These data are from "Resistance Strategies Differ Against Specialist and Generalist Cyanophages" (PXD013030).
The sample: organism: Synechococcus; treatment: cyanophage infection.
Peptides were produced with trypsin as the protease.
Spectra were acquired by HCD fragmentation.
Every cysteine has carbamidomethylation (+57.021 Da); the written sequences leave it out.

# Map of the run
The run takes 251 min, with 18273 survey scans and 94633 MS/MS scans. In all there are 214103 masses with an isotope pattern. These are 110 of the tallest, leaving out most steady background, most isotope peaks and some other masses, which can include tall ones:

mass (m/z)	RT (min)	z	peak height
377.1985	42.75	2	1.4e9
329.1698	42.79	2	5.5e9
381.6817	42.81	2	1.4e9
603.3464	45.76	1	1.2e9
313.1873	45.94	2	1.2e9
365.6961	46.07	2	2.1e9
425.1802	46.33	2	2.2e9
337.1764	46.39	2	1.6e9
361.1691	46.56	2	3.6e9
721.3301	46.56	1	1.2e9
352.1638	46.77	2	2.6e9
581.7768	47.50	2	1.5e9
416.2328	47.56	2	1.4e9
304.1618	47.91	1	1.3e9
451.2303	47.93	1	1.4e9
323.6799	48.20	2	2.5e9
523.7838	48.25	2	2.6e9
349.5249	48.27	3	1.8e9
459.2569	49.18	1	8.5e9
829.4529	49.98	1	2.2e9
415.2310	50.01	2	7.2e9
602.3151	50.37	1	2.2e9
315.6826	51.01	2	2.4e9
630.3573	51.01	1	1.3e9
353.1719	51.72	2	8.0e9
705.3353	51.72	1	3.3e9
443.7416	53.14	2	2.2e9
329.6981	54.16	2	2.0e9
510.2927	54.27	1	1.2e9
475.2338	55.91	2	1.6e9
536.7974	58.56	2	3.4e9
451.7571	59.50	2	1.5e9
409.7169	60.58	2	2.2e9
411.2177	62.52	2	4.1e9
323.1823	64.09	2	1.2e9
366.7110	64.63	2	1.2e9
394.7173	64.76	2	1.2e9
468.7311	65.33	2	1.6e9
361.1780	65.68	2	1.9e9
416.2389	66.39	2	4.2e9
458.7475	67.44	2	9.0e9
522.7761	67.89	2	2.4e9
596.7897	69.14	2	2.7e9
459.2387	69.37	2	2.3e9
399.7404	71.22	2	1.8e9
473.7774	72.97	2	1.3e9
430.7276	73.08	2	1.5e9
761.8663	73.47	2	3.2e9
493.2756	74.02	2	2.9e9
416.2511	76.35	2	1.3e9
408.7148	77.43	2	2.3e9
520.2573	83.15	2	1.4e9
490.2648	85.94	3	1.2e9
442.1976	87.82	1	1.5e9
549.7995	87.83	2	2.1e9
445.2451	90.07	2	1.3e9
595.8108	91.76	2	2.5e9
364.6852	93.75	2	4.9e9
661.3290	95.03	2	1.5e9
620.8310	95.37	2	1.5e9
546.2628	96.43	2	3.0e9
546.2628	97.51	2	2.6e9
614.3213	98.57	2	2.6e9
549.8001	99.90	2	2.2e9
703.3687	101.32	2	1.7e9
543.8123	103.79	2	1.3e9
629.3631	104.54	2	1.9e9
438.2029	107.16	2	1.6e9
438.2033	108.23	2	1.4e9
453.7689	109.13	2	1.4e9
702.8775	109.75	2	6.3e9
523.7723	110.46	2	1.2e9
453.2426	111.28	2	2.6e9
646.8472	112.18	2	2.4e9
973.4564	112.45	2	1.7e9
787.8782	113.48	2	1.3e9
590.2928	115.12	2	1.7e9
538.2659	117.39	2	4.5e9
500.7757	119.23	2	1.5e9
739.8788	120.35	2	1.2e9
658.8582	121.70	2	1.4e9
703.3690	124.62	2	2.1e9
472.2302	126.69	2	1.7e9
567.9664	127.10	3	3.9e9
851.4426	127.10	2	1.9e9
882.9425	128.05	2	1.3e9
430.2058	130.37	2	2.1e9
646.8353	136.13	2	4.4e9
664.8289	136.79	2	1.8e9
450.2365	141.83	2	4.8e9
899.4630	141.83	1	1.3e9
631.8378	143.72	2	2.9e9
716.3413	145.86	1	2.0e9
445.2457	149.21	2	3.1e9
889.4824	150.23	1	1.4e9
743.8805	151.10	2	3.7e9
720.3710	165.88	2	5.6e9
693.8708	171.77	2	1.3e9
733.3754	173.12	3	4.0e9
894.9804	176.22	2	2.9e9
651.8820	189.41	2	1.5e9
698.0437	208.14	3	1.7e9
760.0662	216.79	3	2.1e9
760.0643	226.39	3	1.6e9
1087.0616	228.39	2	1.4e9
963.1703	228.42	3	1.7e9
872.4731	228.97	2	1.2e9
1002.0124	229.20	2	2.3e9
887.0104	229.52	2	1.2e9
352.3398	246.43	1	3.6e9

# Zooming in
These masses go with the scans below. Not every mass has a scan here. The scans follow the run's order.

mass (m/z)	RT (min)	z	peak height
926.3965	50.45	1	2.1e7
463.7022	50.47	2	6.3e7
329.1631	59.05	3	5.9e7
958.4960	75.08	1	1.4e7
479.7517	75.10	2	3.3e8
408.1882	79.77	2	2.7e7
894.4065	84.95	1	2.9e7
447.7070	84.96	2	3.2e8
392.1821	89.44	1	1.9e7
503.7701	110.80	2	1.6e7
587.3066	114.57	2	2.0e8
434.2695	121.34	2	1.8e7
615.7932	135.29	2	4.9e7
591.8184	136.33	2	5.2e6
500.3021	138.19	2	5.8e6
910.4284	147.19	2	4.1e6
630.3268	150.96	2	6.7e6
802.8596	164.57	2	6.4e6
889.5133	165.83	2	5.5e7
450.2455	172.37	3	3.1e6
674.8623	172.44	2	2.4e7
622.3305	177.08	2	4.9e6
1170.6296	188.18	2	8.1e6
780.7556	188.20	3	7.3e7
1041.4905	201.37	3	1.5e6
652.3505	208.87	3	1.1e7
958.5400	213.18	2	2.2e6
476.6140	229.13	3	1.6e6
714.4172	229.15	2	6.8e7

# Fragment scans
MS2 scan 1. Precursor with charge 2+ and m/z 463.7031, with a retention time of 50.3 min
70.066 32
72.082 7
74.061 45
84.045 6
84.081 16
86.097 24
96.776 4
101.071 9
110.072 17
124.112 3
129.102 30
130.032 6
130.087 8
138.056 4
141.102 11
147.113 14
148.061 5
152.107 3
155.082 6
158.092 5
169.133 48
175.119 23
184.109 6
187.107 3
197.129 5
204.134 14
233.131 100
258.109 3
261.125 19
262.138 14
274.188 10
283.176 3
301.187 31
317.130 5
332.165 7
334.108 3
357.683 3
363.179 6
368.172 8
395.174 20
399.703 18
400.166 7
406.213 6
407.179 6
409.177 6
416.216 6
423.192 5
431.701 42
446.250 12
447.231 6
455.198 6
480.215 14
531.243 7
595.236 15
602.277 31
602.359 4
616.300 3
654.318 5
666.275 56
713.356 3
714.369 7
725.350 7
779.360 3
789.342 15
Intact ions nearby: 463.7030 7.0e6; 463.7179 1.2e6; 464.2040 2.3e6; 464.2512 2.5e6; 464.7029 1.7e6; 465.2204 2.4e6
Putative IDs:
#1 M(+15.99)IADAM(+15.99)DK (0.99)
Marked peaks: {"147.113": "y1", "262.138": "y2", "409.177": "y3", "480.215": "y4", "595.236": "y5", "666.275": "y6", "779.360": "y7", "261.125": "b2", "332.165": "b3", "129.102": "y1-H2O", "130.087": "y1-NH3", "416.216": "y4-CH4SO", "531.243": "y5-CH4SO", "602.277": "y6-CH4SO", "197.129": "b2-CH4SO", "233.131": "a2", "431.701": "parent-CH4SO++", "258.109": "int ADA", "334.108": "int DAM(+15.99)", "84.081": "imm K-NH3", "86.097": "imm L/I"}

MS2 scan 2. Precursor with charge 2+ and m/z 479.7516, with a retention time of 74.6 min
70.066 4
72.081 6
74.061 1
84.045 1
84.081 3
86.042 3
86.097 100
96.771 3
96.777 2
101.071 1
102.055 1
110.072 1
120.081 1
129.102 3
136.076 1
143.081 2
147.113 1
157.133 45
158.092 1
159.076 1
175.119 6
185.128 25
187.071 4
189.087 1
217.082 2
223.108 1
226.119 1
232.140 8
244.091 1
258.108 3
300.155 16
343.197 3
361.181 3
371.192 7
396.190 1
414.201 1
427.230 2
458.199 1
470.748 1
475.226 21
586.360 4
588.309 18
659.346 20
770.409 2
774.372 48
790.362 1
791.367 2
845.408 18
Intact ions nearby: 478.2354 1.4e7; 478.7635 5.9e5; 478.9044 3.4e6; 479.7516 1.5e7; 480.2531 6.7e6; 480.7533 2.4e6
Putative IDs:
#1 LADAINEGR (0.99)
Marked peaks: {"175.119": "y1", "232.140": "y2", "361.181": "y3", "475.226": "y4", "588.309": "y5", "659.346": "y6", "774.372": "y7", "845.408": "y8", "185.128": "b2", "300.155": "b3", "371.192": "b4", "158.092": "y1-NH3", "458.199": "y4-NH3", "414.201": "y8-H2O++", "157.133": "a2", "343.197": "a4", "470.748": "parent-H2O++", "159.076": "int AD-CO", "187.071": "int AD", "244.091": "int NE", "258.108": "int ADA", "84.045": "imm E-H2O", "86.097": "imm L/I", "102.055": "imm E"}

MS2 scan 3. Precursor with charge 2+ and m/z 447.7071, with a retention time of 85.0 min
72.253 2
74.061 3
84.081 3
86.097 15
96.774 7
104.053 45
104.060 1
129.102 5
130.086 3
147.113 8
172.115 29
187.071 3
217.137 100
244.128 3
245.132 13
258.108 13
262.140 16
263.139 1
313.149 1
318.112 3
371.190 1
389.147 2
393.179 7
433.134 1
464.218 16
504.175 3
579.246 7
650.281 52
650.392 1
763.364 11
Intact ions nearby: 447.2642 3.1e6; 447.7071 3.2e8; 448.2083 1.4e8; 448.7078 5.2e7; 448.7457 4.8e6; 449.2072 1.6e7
Putative IDs:
#1 MIADAMDK (0.99)
Marked peaks: {"147.113": "y1", "262.140": "y2", "393.179": "y3", "464.218": "y4", "579.246": "y5", "650.281": "y6", "763.364": "y7", "245.132": "b2", "129.102": "y1-H2O", "130.086": "y1-NH3", "244.128": "y2-H2O", "217.137": "a2", "187.071": "int AD", "258.108": "int ADA", "318.112": "int DAM", "371.190": "int IADA", "389.147": "int ADAM", "84.081": "imm K-NH3", "86.097": "imm L/I", "104.053": "imm M"}

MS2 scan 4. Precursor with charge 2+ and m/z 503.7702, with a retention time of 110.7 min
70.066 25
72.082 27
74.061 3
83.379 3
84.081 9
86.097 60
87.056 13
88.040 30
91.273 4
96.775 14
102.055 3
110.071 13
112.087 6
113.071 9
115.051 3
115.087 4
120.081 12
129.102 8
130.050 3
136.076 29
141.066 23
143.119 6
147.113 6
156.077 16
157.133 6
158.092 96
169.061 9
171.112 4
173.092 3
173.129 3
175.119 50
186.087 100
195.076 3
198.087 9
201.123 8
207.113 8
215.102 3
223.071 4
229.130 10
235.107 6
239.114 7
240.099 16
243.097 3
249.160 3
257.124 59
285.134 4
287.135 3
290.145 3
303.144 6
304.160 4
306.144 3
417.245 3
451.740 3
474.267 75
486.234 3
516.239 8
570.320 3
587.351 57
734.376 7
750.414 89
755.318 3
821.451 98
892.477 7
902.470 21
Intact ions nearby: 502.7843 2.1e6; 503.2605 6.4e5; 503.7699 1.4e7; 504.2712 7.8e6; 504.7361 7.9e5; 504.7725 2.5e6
Putative IDs:
#1 NAAYLGIER (0.99)
Marked peaks: {"175.119": "y1", "304.160": "y2", "417.245": "y3", "474.267": "y4", "587.351": "y5", "750.414": "y6", "821.451": "y7", "186.087": "b2", "257.124": "b3", "287.135": "y2-NH3", "570.320": "y5-NH3", "169.061": "b2-NH3", "239.114": "b3-H2O", "240.099": "b3-NH3", "87.056": "a1", "158.092": "a2", "229.130": "a3", "143.119": "int LG-CO", "171.112": "int LG", "207.113": "int AY-CO", "235.107": "int AY", "306.144": "int AAY", "86.097": "imm L/I", "102.055": "imm E", "112.087": "imm R-NH3", "136.076": "imm Y"}

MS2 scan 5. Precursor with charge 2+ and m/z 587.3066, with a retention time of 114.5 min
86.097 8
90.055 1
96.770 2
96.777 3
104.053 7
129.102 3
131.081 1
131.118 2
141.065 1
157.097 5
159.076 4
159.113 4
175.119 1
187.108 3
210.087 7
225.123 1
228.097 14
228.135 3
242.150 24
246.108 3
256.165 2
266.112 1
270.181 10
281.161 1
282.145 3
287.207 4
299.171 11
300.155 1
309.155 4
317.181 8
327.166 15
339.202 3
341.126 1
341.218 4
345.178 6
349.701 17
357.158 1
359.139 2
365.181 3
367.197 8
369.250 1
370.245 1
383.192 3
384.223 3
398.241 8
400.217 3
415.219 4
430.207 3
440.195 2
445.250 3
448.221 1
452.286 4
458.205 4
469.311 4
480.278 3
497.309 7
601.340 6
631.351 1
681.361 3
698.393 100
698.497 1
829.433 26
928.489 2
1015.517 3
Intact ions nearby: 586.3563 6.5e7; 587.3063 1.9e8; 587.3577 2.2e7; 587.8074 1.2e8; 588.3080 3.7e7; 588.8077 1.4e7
Putative IDs:
#1 GTSVMPGVNVGR (0.99)
Marked peaks: {"175.119": "y1", "445.250": "y4", "601.340": "y6", "698.393": "y7", "349.701": "y7++", "829.433": "y8", "415.219": "y8++", "928.489": "y9", "159.076": "b2", "246.108": "b3", "345.178": "b4", "681.361": "y7-NH3", "141.065": "b2-H2O", "228.097": "b3-H2O", "327.166": "b4-H2O", "458.205": "b5-H2O", "131.081": "a2", "317.181": "a4", "129.102": "int GV-CO", "157.097": "int GV", "159.113": "int SV-CO", "187.108": "int SV", "104.053": "imm M"}

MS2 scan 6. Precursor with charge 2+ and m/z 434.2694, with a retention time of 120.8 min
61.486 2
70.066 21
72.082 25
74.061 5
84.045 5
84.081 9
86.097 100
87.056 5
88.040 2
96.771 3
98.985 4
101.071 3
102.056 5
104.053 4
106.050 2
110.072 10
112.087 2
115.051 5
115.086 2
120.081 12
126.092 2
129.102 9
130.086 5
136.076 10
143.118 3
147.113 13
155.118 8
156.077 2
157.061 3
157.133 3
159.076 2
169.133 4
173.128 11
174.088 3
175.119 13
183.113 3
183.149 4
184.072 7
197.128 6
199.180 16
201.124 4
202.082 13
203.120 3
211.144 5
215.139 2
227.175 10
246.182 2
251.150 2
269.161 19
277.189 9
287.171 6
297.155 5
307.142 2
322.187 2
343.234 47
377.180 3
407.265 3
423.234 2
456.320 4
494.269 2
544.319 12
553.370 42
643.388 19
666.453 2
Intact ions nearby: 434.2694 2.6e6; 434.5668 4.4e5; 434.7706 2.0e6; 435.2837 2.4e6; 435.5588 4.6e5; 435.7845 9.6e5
Putative IDs:
#1 GGSLPLPVK (0.99)
Marked peaks: {"147.113": "y1", "246.182": "y2", "343.234": "y3", "456.320": "y4", "553.370": "y5", "277.189": "y5++", "666.453": "y6", "115.051": "b2", "202.082": "b3", "129.102": "y1-H2O", "130.086": "y1-NH3", "184.072": "b3-H2O", "297.155": "b4-H2O", "87.056": "a2", "174.088": "a3", "169.133": "int PV-CO", "173.128": "int SL-CO", "183.113": "int SL-H2O", "183.149": "int LP-CO", "197.128": "int PV", "201.124": "int SL", "211.144": "int LP", "407.265": "int PLPV", "70.066": "imm P", "72.082": "imm V", "84.081": "imm K-NH3", "86.097": "imm L/I"}

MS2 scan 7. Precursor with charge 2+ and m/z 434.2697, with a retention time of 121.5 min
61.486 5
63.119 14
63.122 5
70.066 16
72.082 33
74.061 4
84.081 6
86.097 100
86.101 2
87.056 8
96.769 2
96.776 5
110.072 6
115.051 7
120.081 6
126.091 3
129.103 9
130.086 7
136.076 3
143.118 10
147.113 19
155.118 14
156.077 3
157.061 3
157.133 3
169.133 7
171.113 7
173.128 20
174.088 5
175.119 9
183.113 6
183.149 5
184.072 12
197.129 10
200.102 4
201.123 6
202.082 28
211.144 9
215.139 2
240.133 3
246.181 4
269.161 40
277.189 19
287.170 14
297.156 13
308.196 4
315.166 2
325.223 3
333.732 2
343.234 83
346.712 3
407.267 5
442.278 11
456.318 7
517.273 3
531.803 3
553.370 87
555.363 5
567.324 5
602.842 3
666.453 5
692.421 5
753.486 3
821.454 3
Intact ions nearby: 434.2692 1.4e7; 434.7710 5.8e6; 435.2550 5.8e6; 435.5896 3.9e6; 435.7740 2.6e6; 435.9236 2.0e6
The same precursor as scan 6. The peaks in common include that scan's b3, y1, y2, y3, y4, y5, y5++ and y6.
Putative IDs:
#1 GGSLPLPVK (0.99)
Marked peaks: {"147.113": "y1", "246.181": "y2", "343.234": "y3", "456.318": "y4", "553.370": "y5", "277.189": "y5++", "666.453": "y6", "333.732": "y6++", "753.486": "y7", "115.051": "b2", "202.082": "b3", "315.166": "b4", "129.103": "y1-H2O", "130.086": "y1-NH3", "325.223": "y3-H2O", "184.072": "b3-H2O", "297.156": "b4-H2O", "87.056": "a2", "174.088": "a3", "287.170": "a4", "169.133": "int PV-CO", "173.128": "int SL-CO", "183.113": "int SL-H2O", "183.149": "int LP-CO", "197.129": "int PV", "201.123": "int SL", "211.144": "int LP", "308.196": "int PLP", "407.267": "int PLPV", "70.066": "imm P", "72.082": "imm V", "84.081": "imm K-NH3", "86.097": "imm L/I"}

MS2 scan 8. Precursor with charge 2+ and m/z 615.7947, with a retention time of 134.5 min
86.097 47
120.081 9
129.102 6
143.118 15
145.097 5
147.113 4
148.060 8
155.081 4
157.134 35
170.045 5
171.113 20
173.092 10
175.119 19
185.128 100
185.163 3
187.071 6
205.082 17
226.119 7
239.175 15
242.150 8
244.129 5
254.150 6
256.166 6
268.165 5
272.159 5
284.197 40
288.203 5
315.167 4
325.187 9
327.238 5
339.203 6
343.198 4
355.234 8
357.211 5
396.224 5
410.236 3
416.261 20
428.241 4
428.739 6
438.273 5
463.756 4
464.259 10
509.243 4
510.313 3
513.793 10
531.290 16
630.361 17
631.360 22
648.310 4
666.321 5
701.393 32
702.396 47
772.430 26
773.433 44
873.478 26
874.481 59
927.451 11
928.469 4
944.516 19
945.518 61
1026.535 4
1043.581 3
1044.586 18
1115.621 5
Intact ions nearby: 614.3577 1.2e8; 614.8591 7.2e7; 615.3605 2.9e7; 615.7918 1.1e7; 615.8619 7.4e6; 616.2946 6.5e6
Putative IDs:
#1 EHGGVSVFGGVGE (0.35)
Marked peaks: {"148.060": "y1", "205.082": "y2", "666.321": "b7", "187.071": "y2-H2O", "648.310": "b7-H2O", "120.081": "imm F"}

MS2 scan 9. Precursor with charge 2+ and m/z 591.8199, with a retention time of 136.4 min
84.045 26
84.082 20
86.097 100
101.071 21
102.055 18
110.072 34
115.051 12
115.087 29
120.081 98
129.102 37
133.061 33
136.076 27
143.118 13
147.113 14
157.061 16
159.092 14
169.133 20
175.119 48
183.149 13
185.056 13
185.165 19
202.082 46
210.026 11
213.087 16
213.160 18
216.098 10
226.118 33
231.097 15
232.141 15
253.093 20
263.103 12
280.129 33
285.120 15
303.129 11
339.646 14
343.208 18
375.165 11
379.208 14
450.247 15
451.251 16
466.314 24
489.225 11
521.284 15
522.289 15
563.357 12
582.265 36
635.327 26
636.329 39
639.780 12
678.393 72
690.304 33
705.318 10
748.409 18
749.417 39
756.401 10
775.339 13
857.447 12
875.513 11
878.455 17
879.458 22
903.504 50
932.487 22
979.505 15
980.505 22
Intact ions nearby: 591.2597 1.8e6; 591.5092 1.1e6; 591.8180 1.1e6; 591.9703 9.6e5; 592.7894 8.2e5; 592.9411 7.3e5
Putative IDs: none found

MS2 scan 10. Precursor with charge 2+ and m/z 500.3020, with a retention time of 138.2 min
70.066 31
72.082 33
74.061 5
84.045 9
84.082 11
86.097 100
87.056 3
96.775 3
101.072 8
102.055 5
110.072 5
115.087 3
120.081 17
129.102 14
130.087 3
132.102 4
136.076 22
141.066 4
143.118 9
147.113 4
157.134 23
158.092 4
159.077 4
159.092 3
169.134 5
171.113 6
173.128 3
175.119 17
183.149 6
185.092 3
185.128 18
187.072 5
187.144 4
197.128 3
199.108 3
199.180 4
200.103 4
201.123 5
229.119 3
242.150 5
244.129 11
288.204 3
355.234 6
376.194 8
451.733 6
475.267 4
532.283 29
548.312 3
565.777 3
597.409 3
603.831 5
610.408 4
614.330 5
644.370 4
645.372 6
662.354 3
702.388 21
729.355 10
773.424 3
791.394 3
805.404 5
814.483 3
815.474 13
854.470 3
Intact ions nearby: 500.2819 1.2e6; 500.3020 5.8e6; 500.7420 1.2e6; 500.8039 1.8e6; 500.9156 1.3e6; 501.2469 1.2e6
Putative IDs:
#1 ALLGIGVGSGR (0.99)
Marked peaks: {"175.119": "y1", "376.194": "y4", "475.267": "y5", "532.283": "y6", "645.372": "y7", "702.388": "y8", "815.474": "y9", "185.128": "b2", "355.234": "b4", "158.092": "y1-NH3", "157.134": "a2", "143.118": "int LG-CO", "171.113": "int LG", "244.129": "int VGS", "72.082": "imm V", "86.097": "imm L/I"}

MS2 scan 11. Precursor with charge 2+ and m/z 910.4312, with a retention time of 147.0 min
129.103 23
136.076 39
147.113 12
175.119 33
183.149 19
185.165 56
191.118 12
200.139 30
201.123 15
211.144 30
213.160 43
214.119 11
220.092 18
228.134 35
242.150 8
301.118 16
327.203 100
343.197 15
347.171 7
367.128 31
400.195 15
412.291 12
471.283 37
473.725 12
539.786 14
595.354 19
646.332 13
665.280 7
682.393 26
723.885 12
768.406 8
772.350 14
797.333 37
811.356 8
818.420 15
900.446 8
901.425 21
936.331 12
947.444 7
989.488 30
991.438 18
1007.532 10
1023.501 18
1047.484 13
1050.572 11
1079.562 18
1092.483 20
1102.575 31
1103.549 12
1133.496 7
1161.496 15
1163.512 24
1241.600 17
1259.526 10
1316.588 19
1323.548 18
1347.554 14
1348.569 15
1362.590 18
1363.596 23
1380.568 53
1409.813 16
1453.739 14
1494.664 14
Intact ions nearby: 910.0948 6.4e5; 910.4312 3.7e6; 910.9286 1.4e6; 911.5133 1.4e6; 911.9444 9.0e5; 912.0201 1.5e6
Putative IDs:
#1 LVNLGCATGHPSFVM(+15.99)SN (0.99)
Marked peaks: {"220.092": "y2", "367.128": "y3", "991.438": "y9", "1092.483": "y10", "1163.512": "y11", "1323.548": "y12", "1380.568": "y13", "213.160": "b2", "327.203": "b3", "1023.501": "b10", "1453.739": "b14", "185.165": "a2", "901.425": "parent-H2O++"}

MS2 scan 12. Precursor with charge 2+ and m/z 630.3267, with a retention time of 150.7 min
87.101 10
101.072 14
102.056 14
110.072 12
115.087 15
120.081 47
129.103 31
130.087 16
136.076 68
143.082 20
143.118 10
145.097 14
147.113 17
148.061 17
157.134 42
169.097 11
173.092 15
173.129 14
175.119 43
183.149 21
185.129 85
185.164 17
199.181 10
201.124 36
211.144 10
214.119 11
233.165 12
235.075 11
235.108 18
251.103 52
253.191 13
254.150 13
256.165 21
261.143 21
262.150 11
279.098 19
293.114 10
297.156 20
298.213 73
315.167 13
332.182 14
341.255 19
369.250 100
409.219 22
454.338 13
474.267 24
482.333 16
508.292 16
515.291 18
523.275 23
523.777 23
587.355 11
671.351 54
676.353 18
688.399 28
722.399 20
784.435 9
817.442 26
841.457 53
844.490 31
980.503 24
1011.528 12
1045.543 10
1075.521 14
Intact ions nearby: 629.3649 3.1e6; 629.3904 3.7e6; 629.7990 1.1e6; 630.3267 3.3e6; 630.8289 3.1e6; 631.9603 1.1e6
Putative IDs:
#1 LASM(+15.99)GIYVFSR (0.99)
Marked peaks: {"175.119": "y1", "262.150": "y2", "409.219": "y3", "508.292": "y4", "671.351": "y5", "784.435": "y6", "841.457": "y7", "1075.521": "y9", "185.129": "b2", "1011.528": "y9-CH4SO", "254.150": "b3-H2O", "157.134": "a2", "120.081": "imm F", "136.076": "imm Y"}

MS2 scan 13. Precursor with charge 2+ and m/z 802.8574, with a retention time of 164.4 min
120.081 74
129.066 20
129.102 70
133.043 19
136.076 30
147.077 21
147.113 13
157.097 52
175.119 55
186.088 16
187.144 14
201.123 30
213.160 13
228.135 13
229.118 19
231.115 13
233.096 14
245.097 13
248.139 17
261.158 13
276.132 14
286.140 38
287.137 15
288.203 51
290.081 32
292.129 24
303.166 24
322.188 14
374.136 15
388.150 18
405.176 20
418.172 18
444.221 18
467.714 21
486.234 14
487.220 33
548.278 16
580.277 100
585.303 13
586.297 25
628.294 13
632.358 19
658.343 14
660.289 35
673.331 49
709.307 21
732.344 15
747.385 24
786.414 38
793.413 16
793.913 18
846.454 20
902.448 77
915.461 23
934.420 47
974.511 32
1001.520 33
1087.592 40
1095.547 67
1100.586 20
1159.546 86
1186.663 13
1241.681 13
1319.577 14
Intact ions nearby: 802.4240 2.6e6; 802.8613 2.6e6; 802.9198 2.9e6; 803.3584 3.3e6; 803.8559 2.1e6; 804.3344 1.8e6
Putative IDs:
#1 GVECPM(+15.99)ELSTYFR (0.99)
Marked peaks: {"175.119": "y1", "322.188": "y2", "586.297": "y4", "673.331": "y5", "786.414": "y6", "915.461": "y7", "1159.546": "y9", "580.277": "y9++", "1319.577": "y10", "660.289": "y10++", "157.097": "b2", "286.140": "b3", "1095.547": "y9-CH4SO", "548.278": "y9-CH4SO++", "628.294": "y10-CH4SO++", "129.102": "a2", "374.136": "int PM(+15.99)E", "487.220": "int PM(+15.99)EL", "120.081": "imm F", "133.043": "imm C(cam)", "136.076": "imm Y"}

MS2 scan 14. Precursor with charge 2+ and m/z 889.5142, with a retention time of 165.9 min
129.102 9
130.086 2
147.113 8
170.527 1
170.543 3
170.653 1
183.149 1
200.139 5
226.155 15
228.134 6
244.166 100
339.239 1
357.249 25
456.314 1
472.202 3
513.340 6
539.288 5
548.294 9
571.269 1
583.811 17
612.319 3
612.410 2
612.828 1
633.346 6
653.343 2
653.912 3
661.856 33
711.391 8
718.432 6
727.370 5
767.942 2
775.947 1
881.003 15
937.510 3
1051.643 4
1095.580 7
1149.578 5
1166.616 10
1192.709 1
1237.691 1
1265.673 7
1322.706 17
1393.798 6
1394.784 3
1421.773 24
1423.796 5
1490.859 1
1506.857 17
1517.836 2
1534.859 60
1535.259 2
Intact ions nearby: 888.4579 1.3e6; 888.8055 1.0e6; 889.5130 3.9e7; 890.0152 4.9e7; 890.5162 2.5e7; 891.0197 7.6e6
Putative IDs: none found

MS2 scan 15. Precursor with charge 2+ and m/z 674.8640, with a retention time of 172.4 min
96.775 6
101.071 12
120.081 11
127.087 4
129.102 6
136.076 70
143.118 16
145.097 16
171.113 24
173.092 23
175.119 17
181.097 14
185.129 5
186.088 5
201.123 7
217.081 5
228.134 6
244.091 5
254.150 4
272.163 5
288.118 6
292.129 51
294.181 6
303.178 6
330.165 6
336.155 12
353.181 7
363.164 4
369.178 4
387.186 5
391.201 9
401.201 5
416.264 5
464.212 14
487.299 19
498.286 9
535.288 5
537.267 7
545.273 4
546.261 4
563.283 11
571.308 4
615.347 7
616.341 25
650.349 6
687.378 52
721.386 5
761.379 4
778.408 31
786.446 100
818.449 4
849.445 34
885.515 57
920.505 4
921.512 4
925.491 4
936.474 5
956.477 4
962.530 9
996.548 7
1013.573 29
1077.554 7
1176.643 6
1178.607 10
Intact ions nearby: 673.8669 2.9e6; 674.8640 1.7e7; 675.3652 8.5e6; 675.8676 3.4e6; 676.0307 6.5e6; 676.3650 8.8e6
Putative IDs:
#1 VTADLAAAVNEFK (0.99)
Marked peaks: {"294.181": "y2", "537.267": "y4", "778.408": "y7", "849.445": "y8", "962.530": "y9", "1077.554": "y10", "201.123": "b2", "272.163": "b3", "387.186": "b4", "571.308": "b6", "129.102": "y1-H2O", "761.379": "y7-NH3", "254.150": "b3-H2O", "369.178": "b4-H2O", "120.081": "imm F"}

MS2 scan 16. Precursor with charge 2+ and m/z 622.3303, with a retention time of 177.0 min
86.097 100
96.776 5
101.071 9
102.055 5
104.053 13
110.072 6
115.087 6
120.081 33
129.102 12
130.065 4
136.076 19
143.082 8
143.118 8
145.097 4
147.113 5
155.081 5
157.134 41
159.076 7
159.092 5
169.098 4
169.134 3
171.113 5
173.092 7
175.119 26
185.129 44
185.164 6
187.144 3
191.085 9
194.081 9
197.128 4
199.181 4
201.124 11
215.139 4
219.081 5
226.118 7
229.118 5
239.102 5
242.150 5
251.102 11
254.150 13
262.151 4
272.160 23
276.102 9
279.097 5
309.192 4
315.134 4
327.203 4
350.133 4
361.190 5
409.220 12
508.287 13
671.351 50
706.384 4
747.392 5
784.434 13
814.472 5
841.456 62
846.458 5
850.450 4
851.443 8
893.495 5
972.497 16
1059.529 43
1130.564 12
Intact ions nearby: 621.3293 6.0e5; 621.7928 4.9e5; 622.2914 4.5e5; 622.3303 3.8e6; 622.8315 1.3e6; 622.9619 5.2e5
Compared with scan 12, the neutral mass is about 15.99 Da lighter. Recurring here: that scan's b2, y1, y2, y3, y4, y5, y6 and y7. Shifted by that mass: scan 12's y9 to 1059.529.
Putative IDs:
#1 LASMGIYVFSR (0.99)
Marked peaks: {"175.119": "y1", "262.151": "y2", "409.220": "y3", "508.287": "y4", "671.351": "y5", "784.434": "y6", "841.456": "y7", "972.497": "y8", "1059.529": "y9", "1130.564": "y10", "185.129": "b2", "272.160": "b3", "254.150": "b3-H2O", "157.134": "a2", "143.118": "int GI-CO", "159.076": "int AS", "171.113": "int GI", "191.085": "int SM-CO", "219.081": "int SM", "276.102": "int SMG", "86.097": "imm L/I", "104.053": "imm M", "120.081": "imm F", "136.076": "imm Y"}

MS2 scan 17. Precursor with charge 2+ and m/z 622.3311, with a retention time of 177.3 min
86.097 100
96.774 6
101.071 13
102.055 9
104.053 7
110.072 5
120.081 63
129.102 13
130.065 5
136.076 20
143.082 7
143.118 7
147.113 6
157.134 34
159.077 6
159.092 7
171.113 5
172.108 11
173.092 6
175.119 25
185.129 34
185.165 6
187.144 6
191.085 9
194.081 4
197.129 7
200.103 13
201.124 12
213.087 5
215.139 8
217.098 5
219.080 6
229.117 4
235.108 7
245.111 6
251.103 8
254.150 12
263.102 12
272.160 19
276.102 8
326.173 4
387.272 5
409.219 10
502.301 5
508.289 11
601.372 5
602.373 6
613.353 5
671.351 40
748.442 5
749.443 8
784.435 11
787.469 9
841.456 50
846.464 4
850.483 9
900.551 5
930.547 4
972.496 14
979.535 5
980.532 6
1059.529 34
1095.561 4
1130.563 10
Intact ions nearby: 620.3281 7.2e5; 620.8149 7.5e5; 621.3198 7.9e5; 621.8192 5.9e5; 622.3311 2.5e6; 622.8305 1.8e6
Same precursor as scan 16 and at about the same time. Recurring here: that scan's y3, y4, y5, y6, y7, y8, y9 and y10.
Putative IDs:
#1 LASMGIYVFSR (0.99)
Marked peaks: {"175.119": "y1", "409.219": "y3", "508.289": "y4", "671.351": "y5", "784.435": "y6", "841.456": "y7", "972.496": "y8", "1059.529": "y9", "1130.563": "y10", "185.129": "b2", "272.160": "b3", "254.150": "b3-H2O", "157.134": "a2", "143.118": "int GI-CO", "159.077": "int AS", "171.113": "int GI", "191.085": "int SM-CO", "217.098": "int FS-H2O", "219.080": "int SM", "235.108": "int FS", "276.102": "int SMG", "86.097": "imm L/I", "104.053": "imm M", "120.081": "imm F", "136.076": "imm Y"}

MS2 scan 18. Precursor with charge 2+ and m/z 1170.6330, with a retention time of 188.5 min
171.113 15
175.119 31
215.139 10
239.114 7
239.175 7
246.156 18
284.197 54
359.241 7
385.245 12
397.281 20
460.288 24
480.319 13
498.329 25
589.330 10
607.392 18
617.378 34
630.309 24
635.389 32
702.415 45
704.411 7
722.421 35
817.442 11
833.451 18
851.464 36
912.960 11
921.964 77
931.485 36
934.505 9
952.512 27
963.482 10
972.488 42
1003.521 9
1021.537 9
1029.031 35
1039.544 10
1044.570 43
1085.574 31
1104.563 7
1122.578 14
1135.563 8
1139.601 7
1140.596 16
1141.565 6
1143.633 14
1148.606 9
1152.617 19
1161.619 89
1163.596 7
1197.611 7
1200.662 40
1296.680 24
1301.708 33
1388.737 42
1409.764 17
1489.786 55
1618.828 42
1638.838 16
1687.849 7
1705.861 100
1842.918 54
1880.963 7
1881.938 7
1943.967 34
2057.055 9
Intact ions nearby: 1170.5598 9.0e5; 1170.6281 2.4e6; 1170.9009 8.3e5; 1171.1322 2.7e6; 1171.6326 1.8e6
Putative IDs:
#1 AVILTHSETSTGVINDLETIAR (0.90)
Marked peaks: {"175.119": "y1", "246.156": "y2", "359.241": "y3", "460.288": "y4", "589.330": "y5", "702.415": "y6", "817.442": "y7", "931.485": "y8", "1044.570": "y9", "1143.633": "y10", "1200.662": "y11", "1301.708": "y12", "1388.737": "y13", "1489.786": "y14", "1618.828": "y15", "1705.861": "y16", "1842.918": "y17", "921.964": "y17++", "1943.967": "y18", "972.488": "y18++", "2057.055": "y19", "1029.031": "y19++", "1085.574": "y20++", "171.113": "b2", "284.197": "b3", "397.281": "b4", "498.329": "b5", "635.389": "b6", "722.421": "b7", "851.464": "b8", "952.512": "b9", "1039.544": "b10", "1140.596": "b11", "1197.611": "b12", "1296.680": "b13", "1409.764": "b14", "1638.838": "b16", "1880.963": "b18", "1687.849": "y16-H2O", "912.960": "y17-H2O++", "963.482": "y18-H2O++", "480.319": "b5-H2O", "617.378": "b6-H2O", "704.411": "b7-H2O", "833.451": "b8-H2O", "934.505": "b9-H2O", "1021.537": "b10-H2O", "1122.578": "b11-H2O", "607.392": "a6", "1161.619": "parent-H2O++", "215.139": "int LT", "239.114": "int TH"}

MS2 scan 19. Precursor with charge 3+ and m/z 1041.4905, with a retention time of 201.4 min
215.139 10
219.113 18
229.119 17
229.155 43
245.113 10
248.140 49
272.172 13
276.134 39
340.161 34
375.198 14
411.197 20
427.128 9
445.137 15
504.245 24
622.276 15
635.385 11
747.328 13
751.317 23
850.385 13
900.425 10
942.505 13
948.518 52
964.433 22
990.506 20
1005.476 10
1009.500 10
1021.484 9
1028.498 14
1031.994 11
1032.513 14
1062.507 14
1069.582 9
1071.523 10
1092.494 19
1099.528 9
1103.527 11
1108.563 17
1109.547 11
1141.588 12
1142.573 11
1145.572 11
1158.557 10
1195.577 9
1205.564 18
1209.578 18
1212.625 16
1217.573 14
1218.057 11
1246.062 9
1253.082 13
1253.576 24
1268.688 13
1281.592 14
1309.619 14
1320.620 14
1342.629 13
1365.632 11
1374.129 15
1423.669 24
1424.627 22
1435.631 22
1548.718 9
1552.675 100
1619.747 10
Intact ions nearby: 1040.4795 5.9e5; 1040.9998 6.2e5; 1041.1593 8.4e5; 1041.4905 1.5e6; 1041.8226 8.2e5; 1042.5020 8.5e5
Putative IDs: unidentified

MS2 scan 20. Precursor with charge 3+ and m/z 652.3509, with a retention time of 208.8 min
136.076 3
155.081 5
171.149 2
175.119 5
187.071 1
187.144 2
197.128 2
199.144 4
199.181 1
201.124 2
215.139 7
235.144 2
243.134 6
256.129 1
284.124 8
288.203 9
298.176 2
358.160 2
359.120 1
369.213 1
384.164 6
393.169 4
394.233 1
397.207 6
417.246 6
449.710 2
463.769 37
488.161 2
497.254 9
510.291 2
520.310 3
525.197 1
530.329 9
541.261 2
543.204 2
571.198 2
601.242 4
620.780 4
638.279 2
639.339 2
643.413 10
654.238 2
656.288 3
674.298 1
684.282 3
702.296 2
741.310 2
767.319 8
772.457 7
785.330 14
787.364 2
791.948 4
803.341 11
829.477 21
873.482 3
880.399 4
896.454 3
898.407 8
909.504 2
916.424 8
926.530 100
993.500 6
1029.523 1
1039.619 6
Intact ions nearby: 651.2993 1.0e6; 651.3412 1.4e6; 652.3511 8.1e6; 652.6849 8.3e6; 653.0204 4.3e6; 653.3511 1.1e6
Putative IDs:
#1 IEDAGDTTLLPGELIELR (0.99)
Marked peaks: {"175.119": "y1", "288.203": "y2", "417.246": "y3", "530.329": "y4", "643.413": "y5", "772.457": "y6", "829.477": "y7", "926.530": "y8", "463.769": "y8++", "1039.619": "y9", "520.310": "y9++", "243.134": "b2", "358.160": "b3", "601.242": "b6", "702.296": "b7", "803.341": "b8", "916.424": "b9", "909.504": "y8-NH3", "684.282": "b7-H2O", "785.330": "b8-H2O", "898.407": "b9-H2O", "215.139": "a2", "674.298": "a7", "155.081": "int PG", "187.071": "int DA", "284.124": "int PGE", "359.120": "int DAGD", "397.207": "int LPGE", "510.291": "int PGELI", "639.339": "int PGELIE"}

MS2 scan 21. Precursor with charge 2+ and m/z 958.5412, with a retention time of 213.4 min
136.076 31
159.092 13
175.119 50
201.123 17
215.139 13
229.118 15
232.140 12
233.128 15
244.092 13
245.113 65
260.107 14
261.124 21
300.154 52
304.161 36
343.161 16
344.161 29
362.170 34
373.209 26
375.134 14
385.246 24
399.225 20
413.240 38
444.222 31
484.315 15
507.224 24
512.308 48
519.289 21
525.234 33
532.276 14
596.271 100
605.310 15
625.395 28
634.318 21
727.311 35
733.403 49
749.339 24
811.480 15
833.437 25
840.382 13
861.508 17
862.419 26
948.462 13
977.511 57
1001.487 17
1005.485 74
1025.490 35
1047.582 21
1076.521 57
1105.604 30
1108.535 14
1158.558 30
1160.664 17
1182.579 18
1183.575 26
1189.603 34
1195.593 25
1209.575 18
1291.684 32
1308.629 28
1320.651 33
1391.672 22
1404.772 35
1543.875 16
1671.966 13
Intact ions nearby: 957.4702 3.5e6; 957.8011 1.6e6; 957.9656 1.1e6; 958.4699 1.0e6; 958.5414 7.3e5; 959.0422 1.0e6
Putative IDs:
#1 LADLVLWKPGFFGVKPE (0.99)
Marked peaks: {"245.113": "y2", "373.209": "y3", "977.511": "y9", "1105.604": "y10", "1291.684": "y11", "1404.772": "y12", "300.154": "b3", "413.240": "b4", "512.308": "b5", "625.395": "b6", "811.480": "b7", "1543.875": "b14", "1671.966": "b15", "385.246": "a4", "484.315": "a5", "399.225": "int ADLV", "605.310": "int PGFFGV", "159.092": "imm W"}

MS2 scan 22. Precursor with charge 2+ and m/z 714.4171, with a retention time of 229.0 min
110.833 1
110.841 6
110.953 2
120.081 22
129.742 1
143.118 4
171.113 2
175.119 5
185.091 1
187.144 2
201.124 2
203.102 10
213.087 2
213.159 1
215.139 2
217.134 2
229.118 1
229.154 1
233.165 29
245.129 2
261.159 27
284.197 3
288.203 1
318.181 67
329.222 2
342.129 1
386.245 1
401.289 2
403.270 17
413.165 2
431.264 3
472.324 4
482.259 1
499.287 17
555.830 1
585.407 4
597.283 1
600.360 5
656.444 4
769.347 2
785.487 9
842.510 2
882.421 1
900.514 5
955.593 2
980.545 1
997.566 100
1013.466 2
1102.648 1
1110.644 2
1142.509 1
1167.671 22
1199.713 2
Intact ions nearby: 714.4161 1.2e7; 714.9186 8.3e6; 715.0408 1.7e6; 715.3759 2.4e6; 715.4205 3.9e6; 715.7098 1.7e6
Putative IDs:
#1 FLGLPDEALALLR (0.99)
Marked peaks: {"175.119": "y1", "288.203": "y2", "401.289": "y3", "472.324": "y4", "585.407": "y5", "656.444": "y6", "785.487": "y7", "900.514": "y8", "997.566": "y9", "499.287": "y9++", "1110.644": "y10", "555.830": "y10++", "1167.671": "y11", "261.159": "b2", "318.181": "b3", "431.264": "b4", "980.545": "y9-NH3", "233.165": "a2", "403.270": "a4", "143.118": "int LG-CO", "171.113": "int LG", "185.091": "int PD-CO", "213.087": "int PD", "284.197": "int LGL", "342.129": "int PDE", "413.165": "int PDEA", "597.283": "int PDEALA", "120.081": "imm F"}

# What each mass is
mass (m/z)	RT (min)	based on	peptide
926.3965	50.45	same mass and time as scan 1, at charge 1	M(+15.99)IADAM(+15.99)DK
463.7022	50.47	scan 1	M(+15.99)IADAM(+15.99)DK
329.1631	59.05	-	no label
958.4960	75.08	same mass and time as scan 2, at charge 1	LADAINEGR
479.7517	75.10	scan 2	LADAINEGR
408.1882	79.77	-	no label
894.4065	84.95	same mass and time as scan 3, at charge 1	MIADAMDK
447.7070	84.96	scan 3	MIADAMDK
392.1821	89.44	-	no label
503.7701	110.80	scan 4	NAAYLGIER
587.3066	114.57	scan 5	GTSVMPGVNVGR
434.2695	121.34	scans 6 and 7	GGSLPLPVK
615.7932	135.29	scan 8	EHGGVSVFGGVGE (only a guess)
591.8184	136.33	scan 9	no label
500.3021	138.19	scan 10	ALLGIGVGSGR
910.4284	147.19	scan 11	LVNLGCATGHPSFVM(+15.99)SN
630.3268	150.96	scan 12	LASM(+15.99)GIYVFSR
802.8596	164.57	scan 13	GVECPM(+15.99)ELSTYFR
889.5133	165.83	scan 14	no label
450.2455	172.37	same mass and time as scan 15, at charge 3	VTADLAAAVNEFK
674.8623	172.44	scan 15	VTADLAAAVNEFK
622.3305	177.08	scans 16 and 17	LASMGIYVFSR
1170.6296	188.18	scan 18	AVILTHSETSTGVINDLETIAR
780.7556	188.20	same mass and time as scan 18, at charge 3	AVILTHSETSTGVINDLETIAR
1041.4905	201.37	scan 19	no label
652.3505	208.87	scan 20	IEDAGDTTLLPGELIELR
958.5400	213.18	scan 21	LADLVLWKPGFFGVKPE
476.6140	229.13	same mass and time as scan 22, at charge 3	FLGLPDEALALLR
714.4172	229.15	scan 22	FLGLPDEALALLR